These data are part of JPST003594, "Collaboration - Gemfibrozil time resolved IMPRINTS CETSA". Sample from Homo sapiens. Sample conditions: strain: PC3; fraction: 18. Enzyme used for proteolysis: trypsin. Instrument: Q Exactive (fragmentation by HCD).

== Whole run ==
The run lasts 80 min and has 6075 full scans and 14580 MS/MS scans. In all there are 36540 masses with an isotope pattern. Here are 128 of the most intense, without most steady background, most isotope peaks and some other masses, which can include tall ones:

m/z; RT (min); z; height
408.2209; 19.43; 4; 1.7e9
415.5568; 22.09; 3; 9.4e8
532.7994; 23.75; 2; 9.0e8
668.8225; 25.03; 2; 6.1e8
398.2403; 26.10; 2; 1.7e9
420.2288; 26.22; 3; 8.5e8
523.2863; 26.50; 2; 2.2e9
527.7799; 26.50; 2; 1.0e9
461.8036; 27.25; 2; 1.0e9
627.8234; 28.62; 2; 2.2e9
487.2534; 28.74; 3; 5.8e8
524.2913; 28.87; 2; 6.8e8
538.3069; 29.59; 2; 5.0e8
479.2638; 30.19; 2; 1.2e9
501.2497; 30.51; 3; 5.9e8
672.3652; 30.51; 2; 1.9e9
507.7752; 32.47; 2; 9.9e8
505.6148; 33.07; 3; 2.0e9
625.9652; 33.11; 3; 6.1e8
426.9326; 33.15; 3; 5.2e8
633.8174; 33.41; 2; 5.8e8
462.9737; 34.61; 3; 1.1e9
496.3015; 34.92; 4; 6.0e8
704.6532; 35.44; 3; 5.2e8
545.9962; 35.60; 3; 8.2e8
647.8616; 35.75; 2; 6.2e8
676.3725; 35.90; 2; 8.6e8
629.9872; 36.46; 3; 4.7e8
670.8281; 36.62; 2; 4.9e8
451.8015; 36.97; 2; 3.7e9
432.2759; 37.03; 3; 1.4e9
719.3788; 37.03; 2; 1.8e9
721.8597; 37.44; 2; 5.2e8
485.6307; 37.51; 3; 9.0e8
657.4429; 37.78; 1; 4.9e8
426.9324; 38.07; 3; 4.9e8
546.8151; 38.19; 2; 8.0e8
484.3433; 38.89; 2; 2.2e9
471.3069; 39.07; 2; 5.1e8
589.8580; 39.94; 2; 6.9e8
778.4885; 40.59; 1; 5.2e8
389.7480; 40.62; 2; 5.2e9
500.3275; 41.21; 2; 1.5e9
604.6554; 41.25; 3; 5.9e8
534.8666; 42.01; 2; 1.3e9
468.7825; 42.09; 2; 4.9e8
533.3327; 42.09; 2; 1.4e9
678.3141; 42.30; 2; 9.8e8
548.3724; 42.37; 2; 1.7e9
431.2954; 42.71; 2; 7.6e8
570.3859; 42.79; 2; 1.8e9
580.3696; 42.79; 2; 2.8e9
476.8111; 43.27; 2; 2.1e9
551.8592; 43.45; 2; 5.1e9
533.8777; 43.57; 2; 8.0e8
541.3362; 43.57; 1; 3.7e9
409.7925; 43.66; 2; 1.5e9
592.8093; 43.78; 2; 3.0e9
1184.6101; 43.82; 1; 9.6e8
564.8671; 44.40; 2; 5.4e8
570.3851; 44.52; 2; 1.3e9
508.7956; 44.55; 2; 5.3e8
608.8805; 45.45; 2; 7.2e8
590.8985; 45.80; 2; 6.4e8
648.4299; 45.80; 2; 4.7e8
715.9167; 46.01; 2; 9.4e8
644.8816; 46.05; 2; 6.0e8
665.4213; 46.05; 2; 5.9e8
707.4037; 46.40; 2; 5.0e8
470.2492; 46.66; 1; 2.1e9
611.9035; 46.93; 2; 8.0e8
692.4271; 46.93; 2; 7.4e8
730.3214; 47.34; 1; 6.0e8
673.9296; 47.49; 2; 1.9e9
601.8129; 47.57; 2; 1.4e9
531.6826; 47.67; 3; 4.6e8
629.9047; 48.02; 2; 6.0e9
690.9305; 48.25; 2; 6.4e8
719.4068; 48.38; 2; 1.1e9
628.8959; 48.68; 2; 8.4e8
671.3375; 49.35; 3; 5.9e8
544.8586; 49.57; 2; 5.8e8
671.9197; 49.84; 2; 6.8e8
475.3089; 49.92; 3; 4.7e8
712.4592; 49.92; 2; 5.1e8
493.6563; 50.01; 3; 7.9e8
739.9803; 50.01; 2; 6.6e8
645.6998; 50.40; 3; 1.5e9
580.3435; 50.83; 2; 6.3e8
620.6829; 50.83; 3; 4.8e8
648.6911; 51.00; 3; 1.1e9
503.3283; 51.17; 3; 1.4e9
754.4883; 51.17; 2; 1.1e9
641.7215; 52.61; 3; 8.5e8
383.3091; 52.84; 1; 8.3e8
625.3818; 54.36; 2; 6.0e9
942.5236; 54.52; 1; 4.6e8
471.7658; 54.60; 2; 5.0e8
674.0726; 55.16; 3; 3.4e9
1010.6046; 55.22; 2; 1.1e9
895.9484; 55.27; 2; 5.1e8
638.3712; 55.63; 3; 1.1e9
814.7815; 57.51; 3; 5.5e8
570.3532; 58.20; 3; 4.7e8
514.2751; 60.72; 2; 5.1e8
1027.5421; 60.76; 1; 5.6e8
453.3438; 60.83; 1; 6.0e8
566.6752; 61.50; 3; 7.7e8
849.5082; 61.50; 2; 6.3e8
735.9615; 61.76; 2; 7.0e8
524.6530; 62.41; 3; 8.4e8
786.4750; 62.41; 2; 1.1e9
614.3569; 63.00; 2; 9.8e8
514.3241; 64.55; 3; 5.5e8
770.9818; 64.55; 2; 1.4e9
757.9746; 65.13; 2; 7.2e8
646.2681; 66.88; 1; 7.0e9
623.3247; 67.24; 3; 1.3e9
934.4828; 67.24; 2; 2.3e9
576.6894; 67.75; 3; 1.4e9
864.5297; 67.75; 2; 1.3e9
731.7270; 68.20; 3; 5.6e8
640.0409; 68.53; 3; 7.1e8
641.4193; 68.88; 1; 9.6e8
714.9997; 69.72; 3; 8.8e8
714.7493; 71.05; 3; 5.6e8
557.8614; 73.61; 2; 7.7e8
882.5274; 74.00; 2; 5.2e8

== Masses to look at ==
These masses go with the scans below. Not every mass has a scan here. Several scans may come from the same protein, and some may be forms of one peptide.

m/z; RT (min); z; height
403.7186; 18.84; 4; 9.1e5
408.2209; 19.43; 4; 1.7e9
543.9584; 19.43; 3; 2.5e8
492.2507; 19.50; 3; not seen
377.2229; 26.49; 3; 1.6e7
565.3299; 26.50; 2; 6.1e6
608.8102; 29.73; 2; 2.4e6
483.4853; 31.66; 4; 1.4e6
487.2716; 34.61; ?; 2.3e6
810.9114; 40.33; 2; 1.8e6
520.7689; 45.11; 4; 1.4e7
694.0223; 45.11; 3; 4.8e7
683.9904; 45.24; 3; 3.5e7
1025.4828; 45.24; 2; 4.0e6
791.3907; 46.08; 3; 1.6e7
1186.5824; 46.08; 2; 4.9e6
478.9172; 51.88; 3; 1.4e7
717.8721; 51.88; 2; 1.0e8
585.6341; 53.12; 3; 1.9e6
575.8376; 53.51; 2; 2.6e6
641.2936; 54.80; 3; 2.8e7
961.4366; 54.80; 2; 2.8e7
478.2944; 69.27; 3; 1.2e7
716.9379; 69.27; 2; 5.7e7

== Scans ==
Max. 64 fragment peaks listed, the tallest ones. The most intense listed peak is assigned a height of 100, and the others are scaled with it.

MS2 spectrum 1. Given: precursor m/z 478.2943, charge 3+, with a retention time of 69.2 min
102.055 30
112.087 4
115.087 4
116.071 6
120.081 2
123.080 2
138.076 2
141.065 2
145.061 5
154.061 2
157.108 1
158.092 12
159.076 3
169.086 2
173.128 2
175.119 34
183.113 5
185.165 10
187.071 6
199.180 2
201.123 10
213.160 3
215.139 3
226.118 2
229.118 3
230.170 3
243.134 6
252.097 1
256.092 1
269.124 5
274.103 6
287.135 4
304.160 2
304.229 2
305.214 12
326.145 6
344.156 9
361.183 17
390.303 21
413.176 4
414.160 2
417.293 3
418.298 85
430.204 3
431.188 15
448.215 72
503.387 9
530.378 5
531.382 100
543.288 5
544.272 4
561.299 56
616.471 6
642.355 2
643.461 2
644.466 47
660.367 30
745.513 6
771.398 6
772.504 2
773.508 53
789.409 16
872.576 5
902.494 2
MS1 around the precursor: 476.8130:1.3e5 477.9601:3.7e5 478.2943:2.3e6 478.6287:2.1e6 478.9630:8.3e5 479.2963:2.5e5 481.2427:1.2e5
Fragment matches:
m/z 175.119: y1
m/z 304.160: y2
m/z 361.183: y3
m/z 448.215: y4
m/z 561.299: y5
m/z 660.367: y6
m/z 789.409: y7
m/z 902.494: y8
m/z 418.298: b1
m/z 531.382: b2
m/z 644.466: b3
m/z 773.508: b4
m/z 872.576: b5
m/z 157.108: y1-H2O
m/z 158.092: y1-NH3
m/z 287.135: y2-NH3
m/z 344.156: y3-NH3
m/z 430.204: y4-H2O
m/z 431.188: y4-NH3
m/z 543.288: y5-H2O
m/z 544.272: y5-NH3
m/z 642.355: y6-H2O
m/z 771.398: y7-H2O
m/z 390.303: a1
m/z 503.387: a2
m/z 616.471: a3
m/z 745.513: a4
m/z 145.061: internal SG
m/z 159.076: internal GE-CO
m/z 173.128: internal IS-CO
m/z 183.113: internal IS-H2O
m/z 185.165: internal VI-CO
m/z 187.071: internal GE
m/z 201.123: internal IS
m/z 213.160: internal VI
m/z 215.139: internal LE-CO
m/z 229.118: internal EV
m/z 243.134: internal LE
m/z 256.092: internal SGE-H2O
m/z 274.103: internal SGE
m/z 102.055: Imm-E
m/z 112.087: Imm-R-NH3
m/z 305.214: tag ion
Possible sequences:
* [+304.2071]-LLLEVISGER (prob. 99%)
Protein: Alpha-actinin-1 (ACTN1, P12814) (or a close relative)

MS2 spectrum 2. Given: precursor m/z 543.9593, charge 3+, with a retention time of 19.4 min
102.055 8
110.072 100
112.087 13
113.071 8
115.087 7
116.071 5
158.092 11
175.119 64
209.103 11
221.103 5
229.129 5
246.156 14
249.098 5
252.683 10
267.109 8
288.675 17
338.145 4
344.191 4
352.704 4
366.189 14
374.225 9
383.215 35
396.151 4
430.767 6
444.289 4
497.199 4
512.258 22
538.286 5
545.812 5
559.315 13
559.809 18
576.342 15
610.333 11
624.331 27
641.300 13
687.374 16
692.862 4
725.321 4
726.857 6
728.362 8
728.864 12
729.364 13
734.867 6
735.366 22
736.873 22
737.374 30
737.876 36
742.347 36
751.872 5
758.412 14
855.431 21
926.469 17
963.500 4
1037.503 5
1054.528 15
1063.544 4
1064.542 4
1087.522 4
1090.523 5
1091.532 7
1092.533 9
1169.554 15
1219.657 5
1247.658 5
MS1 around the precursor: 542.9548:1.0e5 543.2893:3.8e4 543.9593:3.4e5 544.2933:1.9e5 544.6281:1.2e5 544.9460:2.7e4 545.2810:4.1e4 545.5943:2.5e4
Fragment matches:
m/z 175.119: y1
m/z 246.156: y2
m/z 383.215: y3
m/z 512.258: y4
m/z 641.300: y5
m/z 742.347: y6
m/z 855.431: y7
m/z 926.469: y8
m/z 1054.528: y9
m/z 1169.554: y10
m/z 576.342: b2
m/z 288.675: b2^2
m/z 352.704: b3^2
m/z 559.809: b7^2
m/z 1247.658: b8
m/z 624.331: b8^2
m/z 692.862: b9^2
m/z 158.092: y1-NH3
m/z 229.129: y2-NH3
m/z 366.189: y3-NH3
m/z 725.321: y6-NH3
m/z 1037.503: y9-NH3
m/z 559.315: b2-NH3
m/z 687.374: b3-NH3
m/z 344.191: b3-NH3^2
m/z 758.412: b4-NH3
m/z 1219.657: a8
m/z 538.286: prec-NH3^3
m/z 209.103: internal HA
m/z 249.098: internal EH-H2O
m/z 267.109: internal EH
m/z 338.145: internal EHA
m/z 396.151: internal EEH
m/z 497.199: internal TEEH
m/z 102.055: Imm-E
m/z 110.072: Imm-H
m/z 112.087: Imm-R-NH3
Possible sequences:
* [+304.2071]-RDQALTEEHAR (prob. 99%)
Protein: Alpha-actinin-1 (ACTN1, P12814)

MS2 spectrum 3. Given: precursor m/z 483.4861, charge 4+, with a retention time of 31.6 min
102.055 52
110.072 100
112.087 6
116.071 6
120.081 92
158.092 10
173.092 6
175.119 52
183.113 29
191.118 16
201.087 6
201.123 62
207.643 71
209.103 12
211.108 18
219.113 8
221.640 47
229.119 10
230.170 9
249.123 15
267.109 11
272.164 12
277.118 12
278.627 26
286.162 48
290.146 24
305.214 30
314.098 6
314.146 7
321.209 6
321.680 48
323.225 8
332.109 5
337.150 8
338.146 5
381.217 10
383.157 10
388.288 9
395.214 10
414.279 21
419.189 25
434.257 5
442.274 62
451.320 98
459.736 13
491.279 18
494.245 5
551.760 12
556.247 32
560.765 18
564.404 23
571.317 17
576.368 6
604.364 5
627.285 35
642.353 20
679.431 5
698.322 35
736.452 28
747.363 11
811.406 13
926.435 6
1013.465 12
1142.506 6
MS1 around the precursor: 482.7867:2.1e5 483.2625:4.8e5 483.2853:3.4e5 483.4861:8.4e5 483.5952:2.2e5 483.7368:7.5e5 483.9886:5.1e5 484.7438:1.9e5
Fragment matches:
m/z 175.119: y1
m/z 290.146: y2
m/z 419.189: y3
m/z 556.247: y4
m/z 278.627: y4^2
m/z 627.285: y5
m/z 314.146: y5^2
m/z 698.322: y6
m/z 811.406: y7
m/z 926.435: y8
m/z 1013.465: y9
m/z 1142.506: y10
m/z 442.274: b1
m/z 221.640: b1^2
m/z 571.317: b2
m/z 286.162: b2^2
m/z 642.353: b3
m/z 321.680: b3^2
m/z 395.214: b4^2
m/z 459.736: b5^2
m/z 560.765: b7^2
m/z 158.092: y1-NH3
m/z 494.245: b6-H2O^2
m/z 551.760: b7-H2O^2
m/z 414.279: a1
m/z 173.092: internal EA-CO
m/z 191.118: internal AF-CO
m/z 201.087: internal EA
m/z 201.123: internal DL-CO
m/z 209.103: internal AH
m/z 219.113: internal AF
m/z 229.119: internal DL
m/z 249.123: internal FE-CO
m/z 267.109: internal HQ[+0.9840]
m/z 277.118: internal FE
m/z 314.098: internal ESD-H2O
m/z 332.109: internal ESD
m/z 338.146: internal AHQ[+0.9840]
m/z 102.055: Imm-E
m/z 110.072: Imm-H
m/z 112.087: Imm-R-NH3
m/z 120.081: Imm-F
m/z 305.214: tag ion
Possible sequences:
* [+304.2071]-HEAFESDLAAHQ[+0.9840]DR (prob. 99%)
Protein: Alpha-actinin-1 (ACTN1, P12814) (or a close relative)

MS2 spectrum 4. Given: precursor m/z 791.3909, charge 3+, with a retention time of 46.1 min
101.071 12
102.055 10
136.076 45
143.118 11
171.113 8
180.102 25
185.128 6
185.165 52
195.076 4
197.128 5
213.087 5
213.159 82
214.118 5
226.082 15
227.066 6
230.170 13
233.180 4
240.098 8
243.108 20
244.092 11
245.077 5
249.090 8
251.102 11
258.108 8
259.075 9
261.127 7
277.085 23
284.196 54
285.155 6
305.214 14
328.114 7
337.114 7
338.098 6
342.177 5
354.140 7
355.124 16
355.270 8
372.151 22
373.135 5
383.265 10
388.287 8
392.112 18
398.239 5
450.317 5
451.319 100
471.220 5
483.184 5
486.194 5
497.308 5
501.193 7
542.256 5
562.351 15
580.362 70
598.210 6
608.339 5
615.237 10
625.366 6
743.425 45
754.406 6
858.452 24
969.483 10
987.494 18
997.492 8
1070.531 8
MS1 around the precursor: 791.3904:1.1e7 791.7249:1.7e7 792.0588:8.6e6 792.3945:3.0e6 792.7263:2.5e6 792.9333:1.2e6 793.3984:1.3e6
Fragment matches:
m/z 451.319: y1
m/z 580.362: y2
m/z 743.425: y3
m/z 858.452: y4
m/z 987.494: y5
m/z 213.159: b2
m/z 284.196: b3
m/z 383.265: b4
m/z 497.308: b5
m/z 625.366: b6
m/z 754.406: b7
m/z 997.492: b9
m/z 562.351: y2-H2O
m/z 969.483: y5-H2O
m/z 1070.531: y6-CH4SO
m/z 608.339: b6-NH3
m/z 185.165: a2
m/z 355.270: a4
m/z 143.118: internal AV-CO
m/z 171.113: internal AV
m/z 185.128: internal LA
m/z 214.118: internal VN
m/z 226.082: internal EN-H2O
m/z 227.066: internal ED-H2O
m/z 240.098: internal QE-H2O
m/z 243.108: internal NQ
m/z 244.092: internal EN
m/z 245.077: internal ED
m/z 249.090: internal M[+15.9949]E-CO
m/z 258.108: internal QE
m/z 259.075: internal M[+15.9949]E-H2O
m/z 261.127: internal LM[+15.9949]
m/z 277.085: internal M[+15.9949]E
m/z 285.155: internal AVN
m/z 342.177: internal VNQ
m/z 354.140: internal NQE-H2O
m/z 355.124: internal ENE-H2O
m/z 372.151: internal NQE
m/z 373.135: internal ENE
m/z 392.112: internal M[+15.9949]ED
m/z 398.239: internal LAVN
m/z 471.220: internal VNQE
m/z 486.194: internal NQEN
m/z 501.193: internal QENE
m/z 101.071: Imm-Q
m/z 102.055: Imm-E
m/z 136.076: Imm-Y
m/z 305.214: tag ion
Possible sequences:
* VLAVNQENEQLM[+15.9949]EDYEK[+304.2071] (prob. 99%)
Protein: Alpha-actinin-1 (ACTN1, P12814)

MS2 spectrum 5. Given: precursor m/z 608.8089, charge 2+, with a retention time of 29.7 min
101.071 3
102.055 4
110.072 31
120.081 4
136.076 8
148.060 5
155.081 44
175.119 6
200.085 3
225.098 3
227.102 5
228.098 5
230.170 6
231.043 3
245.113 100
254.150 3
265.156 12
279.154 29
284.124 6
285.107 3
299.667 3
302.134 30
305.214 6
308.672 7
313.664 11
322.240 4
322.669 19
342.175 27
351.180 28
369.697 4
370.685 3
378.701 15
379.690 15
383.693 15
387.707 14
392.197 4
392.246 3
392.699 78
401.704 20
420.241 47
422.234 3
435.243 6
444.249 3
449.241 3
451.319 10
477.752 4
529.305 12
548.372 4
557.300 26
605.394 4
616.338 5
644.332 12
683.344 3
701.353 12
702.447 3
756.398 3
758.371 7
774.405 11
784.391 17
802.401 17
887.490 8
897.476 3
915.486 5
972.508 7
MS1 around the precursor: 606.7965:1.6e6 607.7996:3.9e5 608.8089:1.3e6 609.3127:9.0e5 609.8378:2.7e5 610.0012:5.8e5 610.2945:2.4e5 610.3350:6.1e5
Fragment matches:
m/z 148.060: y1
m/z 245.113: y2
m/z 302.134: y3
m/z 420.241: b1
m/z 557.300: b2
m/z 644.332: b3
m/z 701.353: b4
m/z 351.180: b4^2
m/z 802.401: b5
m/z 401.704: b5^2
m/z 915.486: b6
m/z 972.508: b7
m/z 227.102: y2-H2O
m/z 284.124: y3-H2O
m/z 683.344: b4-H2O
m/z 342.175: b4-H2O^2
m/z 784.391: b5-H2O
m/z 392.699: b5-H2O^2
m/z 897.476: b6-H2O
m/z 449.241: b6-H2O^2
m/z 477.752: b7-H2O^2
m/z 392.246: a1
m/z 529.305: a2
m/z 616.338: a3
m/z 774.405: a5
m/z 887.490: a6
m/z 155.081: internal GP
m/z 225.098: internal HS
m/z 102.055: Imm-E
m/z 110.072: Imm-H
m/z 305.214: tag ion
Possible sequences:
* [+304.2071]-DHSGTLGPE (prob. 99%)
Protein: Alpha-actinin-1 (ACTN1, P12814)

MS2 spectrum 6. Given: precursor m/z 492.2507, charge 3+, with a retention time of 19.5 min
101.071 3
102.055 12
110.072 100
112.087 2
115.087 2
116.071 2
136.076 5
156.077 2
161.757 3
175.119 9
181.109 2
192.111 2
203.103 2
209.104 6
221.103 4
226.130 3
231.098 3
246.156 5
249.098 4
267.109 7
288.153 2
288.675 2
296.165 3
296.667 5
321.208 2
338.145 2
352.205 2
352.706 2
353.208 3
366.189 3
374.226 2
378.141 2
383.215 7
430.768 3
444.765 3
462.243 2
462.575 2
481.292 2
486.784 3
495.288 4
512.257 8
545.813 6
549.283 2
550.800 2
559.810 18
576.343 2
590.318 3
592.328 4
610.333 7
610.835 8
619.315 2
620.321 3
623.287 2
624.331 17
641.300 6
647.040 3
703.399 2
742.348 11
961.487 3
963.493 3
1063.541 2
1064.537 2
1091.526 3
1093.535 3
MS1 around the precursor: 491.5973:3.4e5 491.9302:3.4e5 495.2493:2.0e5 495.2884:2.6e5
Against scan 2, the neutral mass is about 155.13 Da lighter. Recurring here: that scan's y1, y2, y3, y4, y5 and y6.
Fragment matches:
m/z 175.119: y1
m/z 246.156: y2
m/z 383.215: y3
m/z 192.111: y3^2
m/z 512.257: y4
m/z 641.300: y5
m/z 742.348: y6
m/z 549.283: b2
m/z 620.321: b3
m/z 963.493: b6
m/z 366.189: y3-NH3
m/z 623.287: y5-H2O
m/z 592.328: a3
m/z 181.109: internal HA-CO
m/z 203.103: internal TE-CO
m/z 209.104: internal HA
m/z 231.098: internal TE
m/z 249.098: internal EH-H2O
m/z 267.109: internal EH
m/z 338.145: internal EHA
m/z 102.055: Imm-E
m/z 110.072: Imm-H
m/z 112.087: Imm-R-NH3
Possible sequences:
* [+304.2071]-DQ[+0.9840]ALTEEHAR (prob. 90%)
Protein: Alpha-actinin-1 (ACTN1, P12814)

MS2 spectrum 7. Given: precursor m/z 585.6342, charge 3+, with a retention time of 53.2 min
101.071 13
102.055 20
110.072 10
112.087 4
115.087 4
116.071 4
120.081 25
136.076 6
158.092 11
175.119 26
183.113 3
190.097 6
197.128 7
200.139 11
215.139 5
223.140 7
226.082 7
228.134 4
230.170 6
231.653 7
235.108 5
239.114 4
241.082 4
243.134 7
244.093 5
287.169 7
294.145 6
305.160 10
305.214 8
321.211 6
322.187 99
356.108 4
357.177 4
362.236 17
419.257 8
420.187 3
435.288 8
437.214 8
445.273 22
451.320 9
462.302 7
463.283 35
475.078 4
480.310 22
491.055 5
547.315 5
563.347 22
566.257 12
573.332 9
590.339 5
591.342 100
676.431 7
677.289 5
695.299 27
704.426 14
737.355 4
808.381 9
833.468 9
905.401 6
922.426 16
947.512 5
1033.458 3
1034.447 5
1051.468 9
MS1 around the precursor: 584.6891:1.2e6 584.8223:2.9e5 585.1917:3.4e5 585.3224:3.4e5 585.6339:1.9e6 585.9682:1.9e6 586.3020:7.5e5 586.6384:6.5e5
Fragment matches:
m/z 175.119: y1
m/z 322.187: y2
m/z 437.214: y3
m/z 566.257: y4
m/z 695.299: y5
m/z 808.381: y6
m/z 922.426: y7
m/z 1051.468: y8
m/z 362.236: b1
m/z 463.283: b2
m/z 591.342: b3
m/z 704.426: b4
m/z 833.468: b5
m/z 947.512: b6
m/z 158.092: y1-NH3
m/z 305.160: y2-NH3
m/z 420.187: y3-NH3
m/z 677.289: y5-H2O
m/z 905.401: y7-NH3
m/z 1033.458: y8-H2O
m/z 1034.447: y8-NH3
m/z 445.273: b2-H2O
m/z 573.332: b3-H2O
m/z 435.288: a2
m/z 563.347: a3
m/z 676.431: a4
m/z 200.139: internal NI-CO
m/z 215.139: internal IE-CO
m/z 226.082: internal EN-H2O
m/z 228.134: internal NI
m/z 243.134: internal IE
m/z 244.093: internal EN
m/z 357.177: internal IEN
m/z 101.071: Imm-Q
m/z 102.055: Imm-E
m/z 112.087: Imm-R-NH3
m/z 120.081: Imm-F
m/z 305.214: tag ion
Possible sequences:
* [+304.2071]-GTQIENIEEDFR (prob. 99%)
Protein: Alpha-actinin-1 (ACTN1, P12814) (or a close relative)

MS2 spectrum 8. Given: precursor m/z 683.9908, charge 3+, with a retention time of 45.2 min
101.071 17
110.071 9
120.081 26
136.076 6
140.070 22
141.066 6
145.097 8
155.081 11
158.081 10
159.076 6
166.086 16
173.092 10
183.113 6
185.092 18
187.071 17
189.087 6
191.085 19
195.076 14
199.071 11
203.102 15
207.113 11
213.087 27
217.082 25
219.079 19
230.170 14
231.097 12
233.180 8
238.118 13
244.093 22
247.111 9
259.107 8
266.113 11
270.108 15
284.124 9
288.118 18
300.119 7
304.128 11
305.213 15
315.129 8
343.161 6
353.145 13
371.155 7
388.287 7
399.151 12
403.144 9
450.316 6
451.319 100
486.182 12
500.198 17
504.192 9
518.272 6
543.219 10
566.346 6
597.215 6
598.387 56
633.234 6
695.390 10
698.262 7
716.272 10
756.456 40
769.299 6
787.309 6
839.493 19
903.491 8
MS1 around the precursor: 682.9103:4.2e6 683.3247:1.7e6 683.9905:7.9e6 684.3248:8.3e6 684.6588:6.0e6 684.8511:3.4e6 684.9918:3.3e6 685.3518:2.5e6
Fragment matches:
m/z 451.319: y1
m/z 598.387: y2
m/z 756.456: y4
m/z 903.491: y5
m/z 231.097: b2
m/z 633.234: b6
m/z 839.493: y5-CH4SO
m/z 213.087: b2-H2O
m/z 284.124: b3-H2O
m/z 399.151: b4-H2O
m/z 500.198: b5-H2O
m/z 716.272: b7-H2O
m/z 787.309: b8-H2O
m/z 203.102: a2
m/z 270.108: internal TAD-H2O
m/z 288.118: internal TAD
m/z 315.129: internal ADQ
m/z 343.161: internal DQV
m/z 403.144: internal ADTD
m/z 101.071: Imm-Q
m/z 120.081: Imm-F
m/z 305.213: tag ion
Possible sequences:
* ETADTDTADQVM[+15.9949]ASFK[+304.2071] (prob. 90%)
Protein: Alpha-actinin-1 (ACTN1, P12814)

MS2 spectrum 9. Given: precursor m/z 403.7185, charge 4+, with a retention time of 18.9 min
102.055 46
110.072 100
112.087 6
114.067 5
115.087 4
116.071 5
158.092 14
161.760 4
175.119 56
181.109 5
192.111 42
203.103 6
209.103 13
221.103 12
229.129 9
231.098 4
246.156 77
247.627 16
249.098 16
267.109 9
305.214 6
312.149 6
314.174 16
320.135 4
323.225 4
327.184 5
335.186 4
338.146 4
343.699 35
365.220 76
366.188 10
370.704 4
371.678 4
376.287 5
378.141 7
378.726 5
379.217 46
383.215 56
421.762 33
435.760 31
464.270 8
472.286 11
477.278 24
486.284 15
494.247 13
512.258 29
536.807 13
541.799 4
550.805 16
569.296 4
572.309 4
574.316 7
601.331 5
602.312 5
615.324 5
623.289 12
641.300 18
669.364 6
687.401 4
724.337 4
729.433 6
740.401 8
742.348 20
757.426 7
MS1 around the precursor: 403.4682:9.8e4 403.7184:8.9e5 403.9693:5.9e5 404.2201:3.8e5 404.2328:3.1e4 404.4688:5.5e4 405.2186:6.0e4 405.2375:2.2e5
Compared with scan 2, this peptide measures about 18.01 Da lighter. The peaks in common include scan 2's y1, y2, y3, y4, y5 and y6. Shifted by that mass, divided by the ion's charge: scan 2's b3^2 to 343.699, b7^2 to 550.805, b8^2 to 615.324.
Fragment matches:
m/z 175.119: y1
m/z 246.156: y2
m/z 383.215: y3
m/z 192.111: y3^2
m/z 512.258: y4
m/z 641.300: y5
m/z 742.348: y6
m/z 371.678: y6^2
m/z 343.699: b3^2
m/z 757.426: b4
m/z 379.217: b4^2
m/z 435.760: b5^2
m/z 486.284: b6^2
m/z 550.805: b7^2
m/z 615.324: b8^2
m/z 158.092: y1-NH3
m/z 229.129: y2-NH3
m/z 366.188: y3-NH3
m/z 494.247: y4-H2O
m/z 247.627: y4-H2O^2
m/z 623.289: y5-H2O
m/z 312.149: y5-H2O^2
m/z 724.337: y6-H2O
m/z 669.364: b3-NH3
m/z 335.186: b3-NH3^2
m/z 740.401: b4-NH3
m/z 370.704: b4-NH3^2
m/z 477.278: b6-H2O^2
m/z 541.799: b7-H2O^2
m/z 729.433: a4
m/z 181.109: internal HA-CO
m/z 203.103: internal TE-CO
m/z 209.103: internal HA
m/z 231.098: internal TE
m/z 249.098: internal EH-H2O
m/z 267.109: internal EH
m/z 320.135: internal EHA-H2O
m/z 338.146: internal EHA
m/z 102.055: Imm-E
m/z 110.072: Imm-H
m/z 112.087: Imm-R-NH3
m/z 305.214: tag ion
Possible sequences:
* [+304.2071]-RD[-18.0106]QALTEEHAR (prob. 85%)
Protein: Alpha-actinin-1 (ACTN1, P12814)

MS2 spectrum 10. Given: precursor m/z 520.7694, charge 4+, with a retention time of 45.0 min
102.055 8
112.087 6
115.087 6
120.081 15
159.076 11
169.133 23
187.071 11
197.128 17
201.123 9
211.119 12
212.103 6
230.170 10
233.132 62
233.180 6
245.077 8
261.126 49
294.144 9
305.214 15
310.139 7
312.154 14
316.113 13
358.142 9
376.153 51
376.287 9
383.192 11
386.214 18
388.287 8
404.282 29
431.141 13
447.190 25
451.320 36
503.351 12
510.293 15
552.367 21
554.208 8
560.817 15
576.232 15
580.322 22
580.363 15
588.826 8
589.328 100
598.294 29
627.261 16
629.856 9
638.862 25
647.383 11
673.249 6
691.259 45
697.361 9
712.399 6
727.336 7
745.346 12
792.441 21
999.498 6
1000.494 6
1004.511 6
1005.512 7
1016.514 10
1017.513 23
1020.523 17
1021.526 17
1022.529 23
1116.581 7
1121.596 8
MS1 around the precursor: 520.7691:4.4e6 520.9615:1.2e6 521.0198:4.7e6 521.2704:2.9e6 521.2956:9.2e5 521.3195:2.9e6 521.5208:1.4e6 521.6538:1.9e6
Fragment matches:
m/z 451.320: y1
m/z 580.363: y2
m/z 792.441: y4
m/z 510.293: y6^2
m/z 560.817: y7^2
m/z 589.328: y8^2
m/z 638.862: y9^2
m/z 261.126: b2
m/z 376.153: b3
m/z 447.190: b4
m/z 576.232: b5
m/z 691.259: b6
m/z 580.322: y8-H2O^2
m/z 629.856: y9-H2O^2
m/z 197.128: b2-CH4SO
m/z 312.154: b3-CH4SO
m/z 358.142: b3-H2O
m/z 383.192: b4-CH4SO
m/z 627.261: b6-CH4SO
m/z 673.249: b6-H2O
m/z 233.132: a2
m/z 159.076: internal GT
m/z 187.071: internal DA
m/z 245.077: internal ED
m/z 316.113: internal DAE
m/z 386.214: internal GTAR
m/z 431.141: internal DAED
m/z 102.055: Imm-E
m/z 112.087: Imm-R-NH3
m/z 305.214: tag ion
Possible sequences:
* M[+15.9949]LDAEDIVGTARPDEK[+304.2071] (prob. 99%)
Protein: Alpha-actinin-1 (ACTN1, P12814)

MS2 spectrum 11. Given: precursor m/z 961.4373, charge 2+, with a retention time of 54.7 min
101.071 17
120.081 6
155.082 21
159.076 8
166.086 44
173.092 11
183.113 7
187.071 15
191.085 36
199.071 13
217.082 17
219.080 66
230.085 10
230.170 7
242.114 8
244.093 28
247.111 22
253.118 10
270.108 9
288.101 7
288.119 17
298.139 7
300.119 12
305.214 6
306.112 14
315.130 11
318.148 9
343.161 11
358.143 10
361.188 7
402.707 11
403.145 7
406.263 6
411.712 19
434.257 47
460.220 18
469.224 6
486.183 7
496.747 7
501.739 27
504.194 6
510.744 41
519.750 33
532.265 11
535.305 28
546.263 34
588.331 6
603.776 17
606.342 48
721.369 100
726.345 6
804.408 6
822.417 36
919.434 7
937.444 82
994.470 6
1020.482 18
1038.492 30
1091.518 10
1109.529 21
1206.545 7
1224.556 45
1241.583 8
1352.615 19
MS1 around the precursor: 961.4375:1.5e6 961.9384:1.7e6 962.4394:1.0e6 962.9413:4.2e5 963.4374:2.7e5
Fragment matches:
m/z 166.086: y1
m/z 253.118: y2
m/z 434.257: b1
m/z 535.305: b2
m/z 606.342: b3
m/z 721.369: b4
m/z 822.417: b5
m/z 937.444: b6
m/z 1038.492: b7
m/z 1109.529: b8
m/z 1224.556: b9
m/z 1352.615: b10
m/z 588.331: b3-H2O
m/z 804.408: b5-H2O
m/z 919.434: b6-H2O
m/z 1020.482: b7-H2O
m/z 1091.518: b8-H2O
m/z 1206.545: b9-H2O
m/z 406.263: a1
m/z 155.082: internal TA-H2O
m/z 159.076: internal AS
m/z 173.092: internal TA
m/z 187.071: internal AD
m/z 191.085: internal M[+15.9949]A-CO
m/z 199.071: internal DT-H2O
m/z 217.082: internal DT
m/z 219.080: internal M[+15.9949]A
m/z 244.093: internal DQ
m/z 247.111: internal VM[+15.9949]
m/z 270.108: internal TAD-H2O
m/z 288.101: internal M[+15.9949]AS-H2O
m/z 288.119: internal TAD
m/z 306.112: internal M[+15.9949]AS
m/z 315.130: internal ADQ
m/z 318.148: internal VM[+15.9949]A
m/z 343.161: internal DQV
m/z 403.145: internal ADTD
m/z 101.071: Imm-Q
m/z 120.081: Imm-F
m/z 305.214: tag ion
Possible sequences:
* [+304.2071]-ETADTDTADQVM[+15.9949]ASF (prob. 99%)
Protein: Alpha-actinin-1 (ACTN1, P12814)

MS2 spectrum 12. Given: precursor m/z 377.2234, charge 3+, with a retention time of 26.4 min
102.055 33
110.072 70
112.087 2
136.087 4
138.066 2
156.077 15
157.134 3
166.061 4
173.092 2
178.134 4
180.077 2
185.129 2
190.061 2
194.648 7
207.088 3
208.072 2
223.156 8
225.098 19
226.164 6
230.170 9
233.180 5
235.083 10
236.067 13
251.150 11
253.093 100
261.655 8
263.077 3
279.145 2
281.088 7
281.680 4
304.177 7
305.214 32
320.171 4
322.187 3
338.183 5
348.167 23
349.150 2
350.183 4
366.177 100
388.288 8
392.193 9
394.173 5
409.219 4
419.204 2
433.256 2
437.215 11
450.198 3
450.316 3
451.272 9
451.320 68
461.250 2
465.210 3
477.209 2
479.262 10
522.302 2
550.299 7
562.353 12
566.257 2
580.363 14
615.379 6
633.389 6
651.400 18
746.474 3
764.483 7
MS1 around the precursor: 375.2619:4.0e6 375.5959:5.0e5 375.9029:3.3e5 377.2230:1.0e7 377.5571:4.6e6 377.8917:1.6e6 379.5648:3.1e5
Fragment matches:
m/z 451.320: y1
m/z 226.164: y1^2
m/z 580.363: y2
m/z 651.400: y3
m/z 764.483: y4
m/z 451.272: y5^2
m/z 366.177: b3
m/z 479.262: b4
m/z 550.299: b5
m/z 562.353: y2-H2O
m/z 281.680: y2-H2O^2
m/z 633.389: y3-H2O
m/z 746.474: y4-H2O
m/z 348.167: b3-H2O
m/z 461.250: b4-H2O
m/z 338.183: a3
m/z 522.302: a5
m/z 157.134: internal LA-CO
m/z 185.129: internal LA
m/z 223.156: internal HL-CO
m/z 225.098: internal DH-CO
m/z 251.150: internal HL
m/z 253.093: internal DH
m/z 322.187: internal HLA
m/z 437.215: internal DHLA
m/z 102.055: Imm-E
m/z 110.072: Imm-H
m/z 305.214: tag ion
Possible sequences:
* LDHLAEK[+304.2071] (prob. 99%)
Protein: Alpha-actinin-1 (ACTN1, P12814) (or a close relative)

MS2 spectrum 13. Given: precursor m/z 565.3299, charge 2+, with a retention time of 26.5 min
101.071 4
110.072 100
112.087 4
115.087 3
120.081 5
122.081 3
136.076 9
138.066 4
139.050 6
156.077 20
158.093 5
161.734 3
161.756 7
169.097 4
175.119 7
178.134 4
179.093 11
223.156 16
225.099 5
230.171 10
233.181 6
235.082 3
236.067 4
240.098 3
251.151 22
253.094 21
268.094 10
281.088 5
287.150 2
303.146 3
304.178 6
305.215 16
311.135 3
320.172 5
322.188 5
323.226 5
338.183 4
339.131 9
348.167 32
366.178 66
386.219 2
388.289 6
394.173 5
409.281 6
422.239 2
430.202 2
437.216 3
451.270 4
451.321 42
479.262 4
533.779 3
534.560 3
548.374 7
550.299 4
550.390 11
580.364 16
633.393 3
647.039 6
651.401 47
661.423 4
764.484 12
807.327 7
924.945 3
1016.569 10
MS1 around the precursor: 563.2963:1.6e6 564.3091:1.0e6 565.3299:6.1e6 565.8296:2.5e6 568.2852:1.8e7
The same neutral mass as scan 12, at another charge and at about the same time. The peaks in common include that scan's b3, b4, b5, y1, y2, y3 and y4.
Fragment matches:
m/z 451.321: y1
m/z 580.364: y2
m/z 651.401: y3
m/z 764.484: y4
m/z 1016.569: y6
m/z 366.178: b3
m/z 479.262: b4
m/z 550.299: b5
m/z 633.393: y3-H2O
m/z 348.167: b3-H2O
m/z 338.183: a3
m/z 451.270: a4
m/z 223.156: internal HL-CO
m/z 225.099: internal DH-CO
m/z 251.151: internal HL
m/z 253.094: internal DH
m/z 322.188: internal HLA
m/z 437.216: internal DHLA
m/z 110.072: Imm-H
m/z 305.215: tag ion
Possible sequences:
* LDHLAEK[+304.2071] (prob. 99%)
Protein: Alpha-actinin-1 (ACTN1, P12814) (or a close relative)

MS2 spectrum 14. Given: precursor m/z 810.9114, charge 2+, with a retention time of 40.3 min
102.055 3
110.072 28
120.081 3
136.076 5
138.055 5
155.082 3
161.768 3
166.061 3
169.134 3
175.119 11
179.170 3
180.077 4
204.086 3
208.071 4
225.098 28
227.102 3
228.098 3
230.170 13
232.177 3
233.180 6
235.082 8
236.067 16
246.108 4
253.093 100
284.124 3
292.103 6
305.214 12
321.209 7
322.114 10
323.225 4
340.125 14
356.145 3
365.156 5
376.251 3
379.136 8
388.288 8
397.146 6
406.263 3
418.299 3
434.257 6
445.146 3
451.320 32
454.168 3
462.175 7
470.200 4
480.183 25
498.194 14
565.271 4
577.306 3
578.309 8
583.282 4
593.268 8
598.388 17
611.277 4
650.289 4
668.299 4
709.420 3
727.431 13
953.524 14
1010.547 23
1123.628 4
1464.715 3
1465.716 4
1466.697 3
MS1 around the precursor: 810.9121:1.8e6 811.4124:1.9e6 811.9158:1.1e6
Fragment matches:
m/z 451.320: y1
m/z 598.388: y2
m/z 727.431: y3
m/z 953.524: y5
m/z 1010.547: y6
m/z 1123.628: y7
m/z 253.093: b2
m/z 340.125: b3
m/z 397.146: b4
m/z 498.194: b5
m/z 611.277: b6
m/z 668.299: b7
m/z 709.420: y3-H2O
m/z 235.082: b2-H2O
m/z 322.114: b3-H2O
m/z 379.136: b4-H2O
m/z 480.183: b5-H2O
m/z 593.268: b6-H2O
m/z 650.289: b7-H2O
m/z 225.098: a2
m/z 470.200: a5
m/z 583.282: a6
m/z 155.082: internal GP
m/z 227.102: internal PE
m/z 228.098: internal SGT-H2O
m/z 246.108: internal SGT
m/z 284.124: internal GPE
m/z 356.145: internal PEE
m/z 102.055: Imm-E
m/z 110.072: Imm-H
m/z 120.081: Imm-F
m/z 305.214: tag ion
Possible sequences:
* DHSGTLGPEEFK[+304.2071] (prob. 99%)
Protein: Alpha-actinin-1 (ACTN1, P12814)

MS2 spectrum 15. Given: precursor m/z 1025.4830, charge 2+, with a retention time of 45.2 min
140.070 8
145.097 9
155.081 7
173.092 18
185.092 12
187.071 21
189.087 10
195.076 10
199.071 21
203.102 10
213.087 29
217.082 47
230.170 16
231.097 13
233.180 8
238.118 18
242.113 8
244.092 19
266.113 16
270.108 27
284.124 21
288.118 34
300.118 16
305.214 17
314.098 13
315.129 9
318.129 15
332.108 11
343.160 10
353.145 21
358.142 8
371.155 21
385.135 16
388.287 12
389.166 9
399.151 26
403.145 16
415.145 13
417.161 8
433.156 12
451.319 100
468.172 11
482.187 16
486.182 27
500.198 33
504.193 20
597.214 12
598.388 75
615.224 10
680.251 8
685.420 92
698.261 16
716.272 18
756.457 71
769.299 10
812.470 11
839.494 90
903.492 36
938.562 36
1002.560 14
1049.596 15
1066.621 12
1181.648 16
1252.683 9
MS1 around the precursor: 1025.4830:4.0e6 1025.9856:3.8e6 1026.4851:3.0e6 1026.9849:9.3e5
Same neutral mass as scan 8, in a different charge state and at about the same time. Recurring here: that scan's b2, y1, y2, y4 and y5.
Fragment matches:
m/z 451.319: y1
m/z 598.388: y2
m/z 685.420: y3
m/z 756.457: y4
m/z 903.492: y5
m/z 1002.560: y6
m/z 231.097: b2
m/z 417.161: b4
m/z 839.494: y5-CH4SO
m/z 938.562: y6-CH4SO
m/z 1066.621: y7-CH4SO
m/z 1181.648: y8-CH4SO
m/z 1252.683: y9-CH4SO
m/z 213.087: b2-H2O
m/z 284.124: b3-H2O
m/z 399.151: b4-H2O
m/z 500.198: b5-H2O
m/z 615.224: b6-H2O
m/z 716.272: b7-H2O
m/z 203.102: a2
m/z 389.166: a4
m/z 270.108: internal TAD-H2O
m/z 288.118: internal TAD
m/z 300.118: internal TDT-H2O
m/z 314.098: internal DTD-H2O
m/z 315.129: internal ADQ
m/z 318.129: internal TDT
m/z 332.108: internal DTD
m/z 343.160: internal DQV
m/z 403.145: internal ADTD
m/z 433.156: internal DTDT
m/z 305.214: tag ion
Possible sequences:
* ETADTDTADQVM[+15.9949]ASFK[+304.2071] (prob. 99%)
Protein: Alpha-actinin-1 (ACTN1, P12814)

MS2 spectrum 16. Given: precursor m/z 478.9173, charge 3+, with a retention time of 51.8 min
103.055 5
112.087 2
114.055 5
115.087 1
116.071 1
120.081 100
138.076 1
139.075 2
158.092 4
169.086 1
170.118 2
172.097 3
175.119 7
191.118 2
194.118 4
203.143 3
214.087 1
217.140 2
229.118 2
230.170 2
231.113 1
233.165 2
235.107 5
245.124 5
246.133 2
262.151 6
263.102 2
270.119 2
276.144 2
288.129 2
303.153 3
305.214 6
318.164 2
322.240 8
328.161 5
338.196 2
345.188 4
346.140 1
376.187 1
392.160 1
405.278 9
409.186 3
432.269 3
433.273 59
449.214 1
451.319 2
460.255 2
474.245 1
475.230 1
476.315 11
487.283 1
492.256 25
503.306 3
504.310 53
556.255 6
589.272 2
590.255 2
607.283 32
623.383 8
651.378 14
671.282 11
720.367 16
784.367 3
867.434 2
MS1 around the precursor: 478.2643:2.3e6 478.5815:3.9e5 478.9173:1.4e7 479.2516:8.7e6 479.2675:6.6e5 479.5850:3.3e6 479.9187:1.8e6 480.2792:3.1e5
Fragment matches:
m/z 175.119: y1
m/z 262.151: y2
m/z 409.186: y3
m/z 556.255: y4
m/z 671.282: y5
m/z 784.367: y6
m/z 433.273: b1
m/z 504.310: b2
m/z 651.378: b3
m/z 158.092: y1-NH3
m/z 245.124: y2-NH3
m/z 345.188: y3-CH4SO
m/z 392.160: y3-NH3
m/z 492.256: y4-CH4SO
m/z 270.119: y4-NH3^2
m/z 607.283: y5-CH4SO
m/z 720.367: y6-CH4SO
m/z 867.434: y7-CH4SO
m/z 487.283: b2-NH3
m/z 405.278: a1
m/z 476.315: a2
m/z 623.383: a3
m/z 229.118: internal ID
m/z 235.107: internal DF-CO
m/z 263.102: internal DF
m/z 376.187: internal FID
m/z 112.087: Imm-R-NH3
m/z 120.081: Imm-F
m/z 305.214: tag ion
Possible sequences:
* [+304.2071]-QAFIDFM[+15.9949]SR (prob. 99%)
Protein: Alpha-actinin-1 (ACTN1, P12814) (or a close relative)

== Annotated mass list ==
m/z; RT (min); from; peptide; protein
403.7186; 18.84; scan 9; [+304.2071]-RD[-18.0106]QALTEEHAR; ACTN1
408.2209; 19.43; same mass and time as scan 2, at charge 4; [+304.2071]-RDQALTEEHAR; ACTN1
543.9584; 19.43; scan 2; [+304.2071]-RDQALTEEHAR; ACTN1
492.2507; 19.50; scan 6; [+304.2071]-DQ[+0.9840]ALTEEHAR; ACTN1
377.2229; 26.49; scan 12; LDHLAEK[+304.2071]; ACTN1 (or a close relative)
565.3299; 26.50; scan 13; LDHLAEK[+304.2071]; ACTN1 (or a close relative)
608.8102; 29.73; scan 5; [+304.2071]-DHSGTLGPE; ACTN1
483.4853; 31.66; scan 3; [+304.2071]-HEAFESDLAAHQ[+0.9840]DR; ACTN1 (or a close relative)
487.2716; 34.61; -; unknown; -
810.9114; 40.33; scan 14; DHSGTLGPEEFK[+304.2071]; ACTN1
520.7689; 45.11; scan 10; M[+15.9949]LDAEDIVGTARPDEK[+304.2071]; ACTN1
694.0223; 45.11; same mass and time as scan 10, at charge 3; M[+15.9949]LDAEDIVGTARPDEK[+304.2071]; ACTN1
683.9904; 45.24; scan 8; ETADTDTADQVM[+15.9949]ASFK[+304.2071]; ACTN1
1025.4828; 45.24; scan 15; ETADTDTADQVM[+15.9949]ASFK[+304.2071]; ACTN1
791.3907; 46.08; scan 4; VLAVNQENEQLM[+15.9949]EDYEK[+304.2071]; ACTN1
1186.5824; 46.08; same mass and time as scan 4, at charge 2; VLAVNQENEQLM[+15.9949]EDYEK[+304.2071]; ACTN1
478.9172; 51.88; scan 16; [+304.2071]-QAFIDFM[+15.9949]SR; ACTN1 (or a close relative)
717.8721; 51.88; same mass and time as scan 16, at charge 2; [+304.2071]-QAFIDFM[+15.9949]SR; ACTN1 (or a close relative)
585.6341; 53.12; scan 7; [+304.2071]-GTQIENIEEDFR; ACTN1 (or a close relative)
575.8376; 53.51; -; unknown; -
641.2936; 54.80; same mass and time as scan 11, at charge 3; [+304.2071]-ETADTDTADQVM[+15.9949]ASF; ACTN1
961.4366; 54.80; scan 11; [+304.2071]-ETADTDTADQVM[+15.9949]ASF; ACTN1
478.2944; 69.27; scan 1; [+304.2071]-LLLEVISGER; ACTN1 (or a close relative)
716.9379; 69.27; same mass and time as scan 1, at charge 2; [+304.2071]-LLLEVISGER; ACTN1 (or a close relative)

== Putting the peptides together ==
- Scans 1, 2, 3, 4, 5, 6, 7, 8, 9, 10, 11, 12, 13, 14, 15 and 16: 13 peptides of Alpha-actinin-1 (ACTN1, P12814). These scans cover residues 49-60, 67-76, 221-236, 265-281, 392-398, 437-450, 614-624, 761-772 and 810-834 of its 892 residues. 5 of the peptides could also come from a close relative.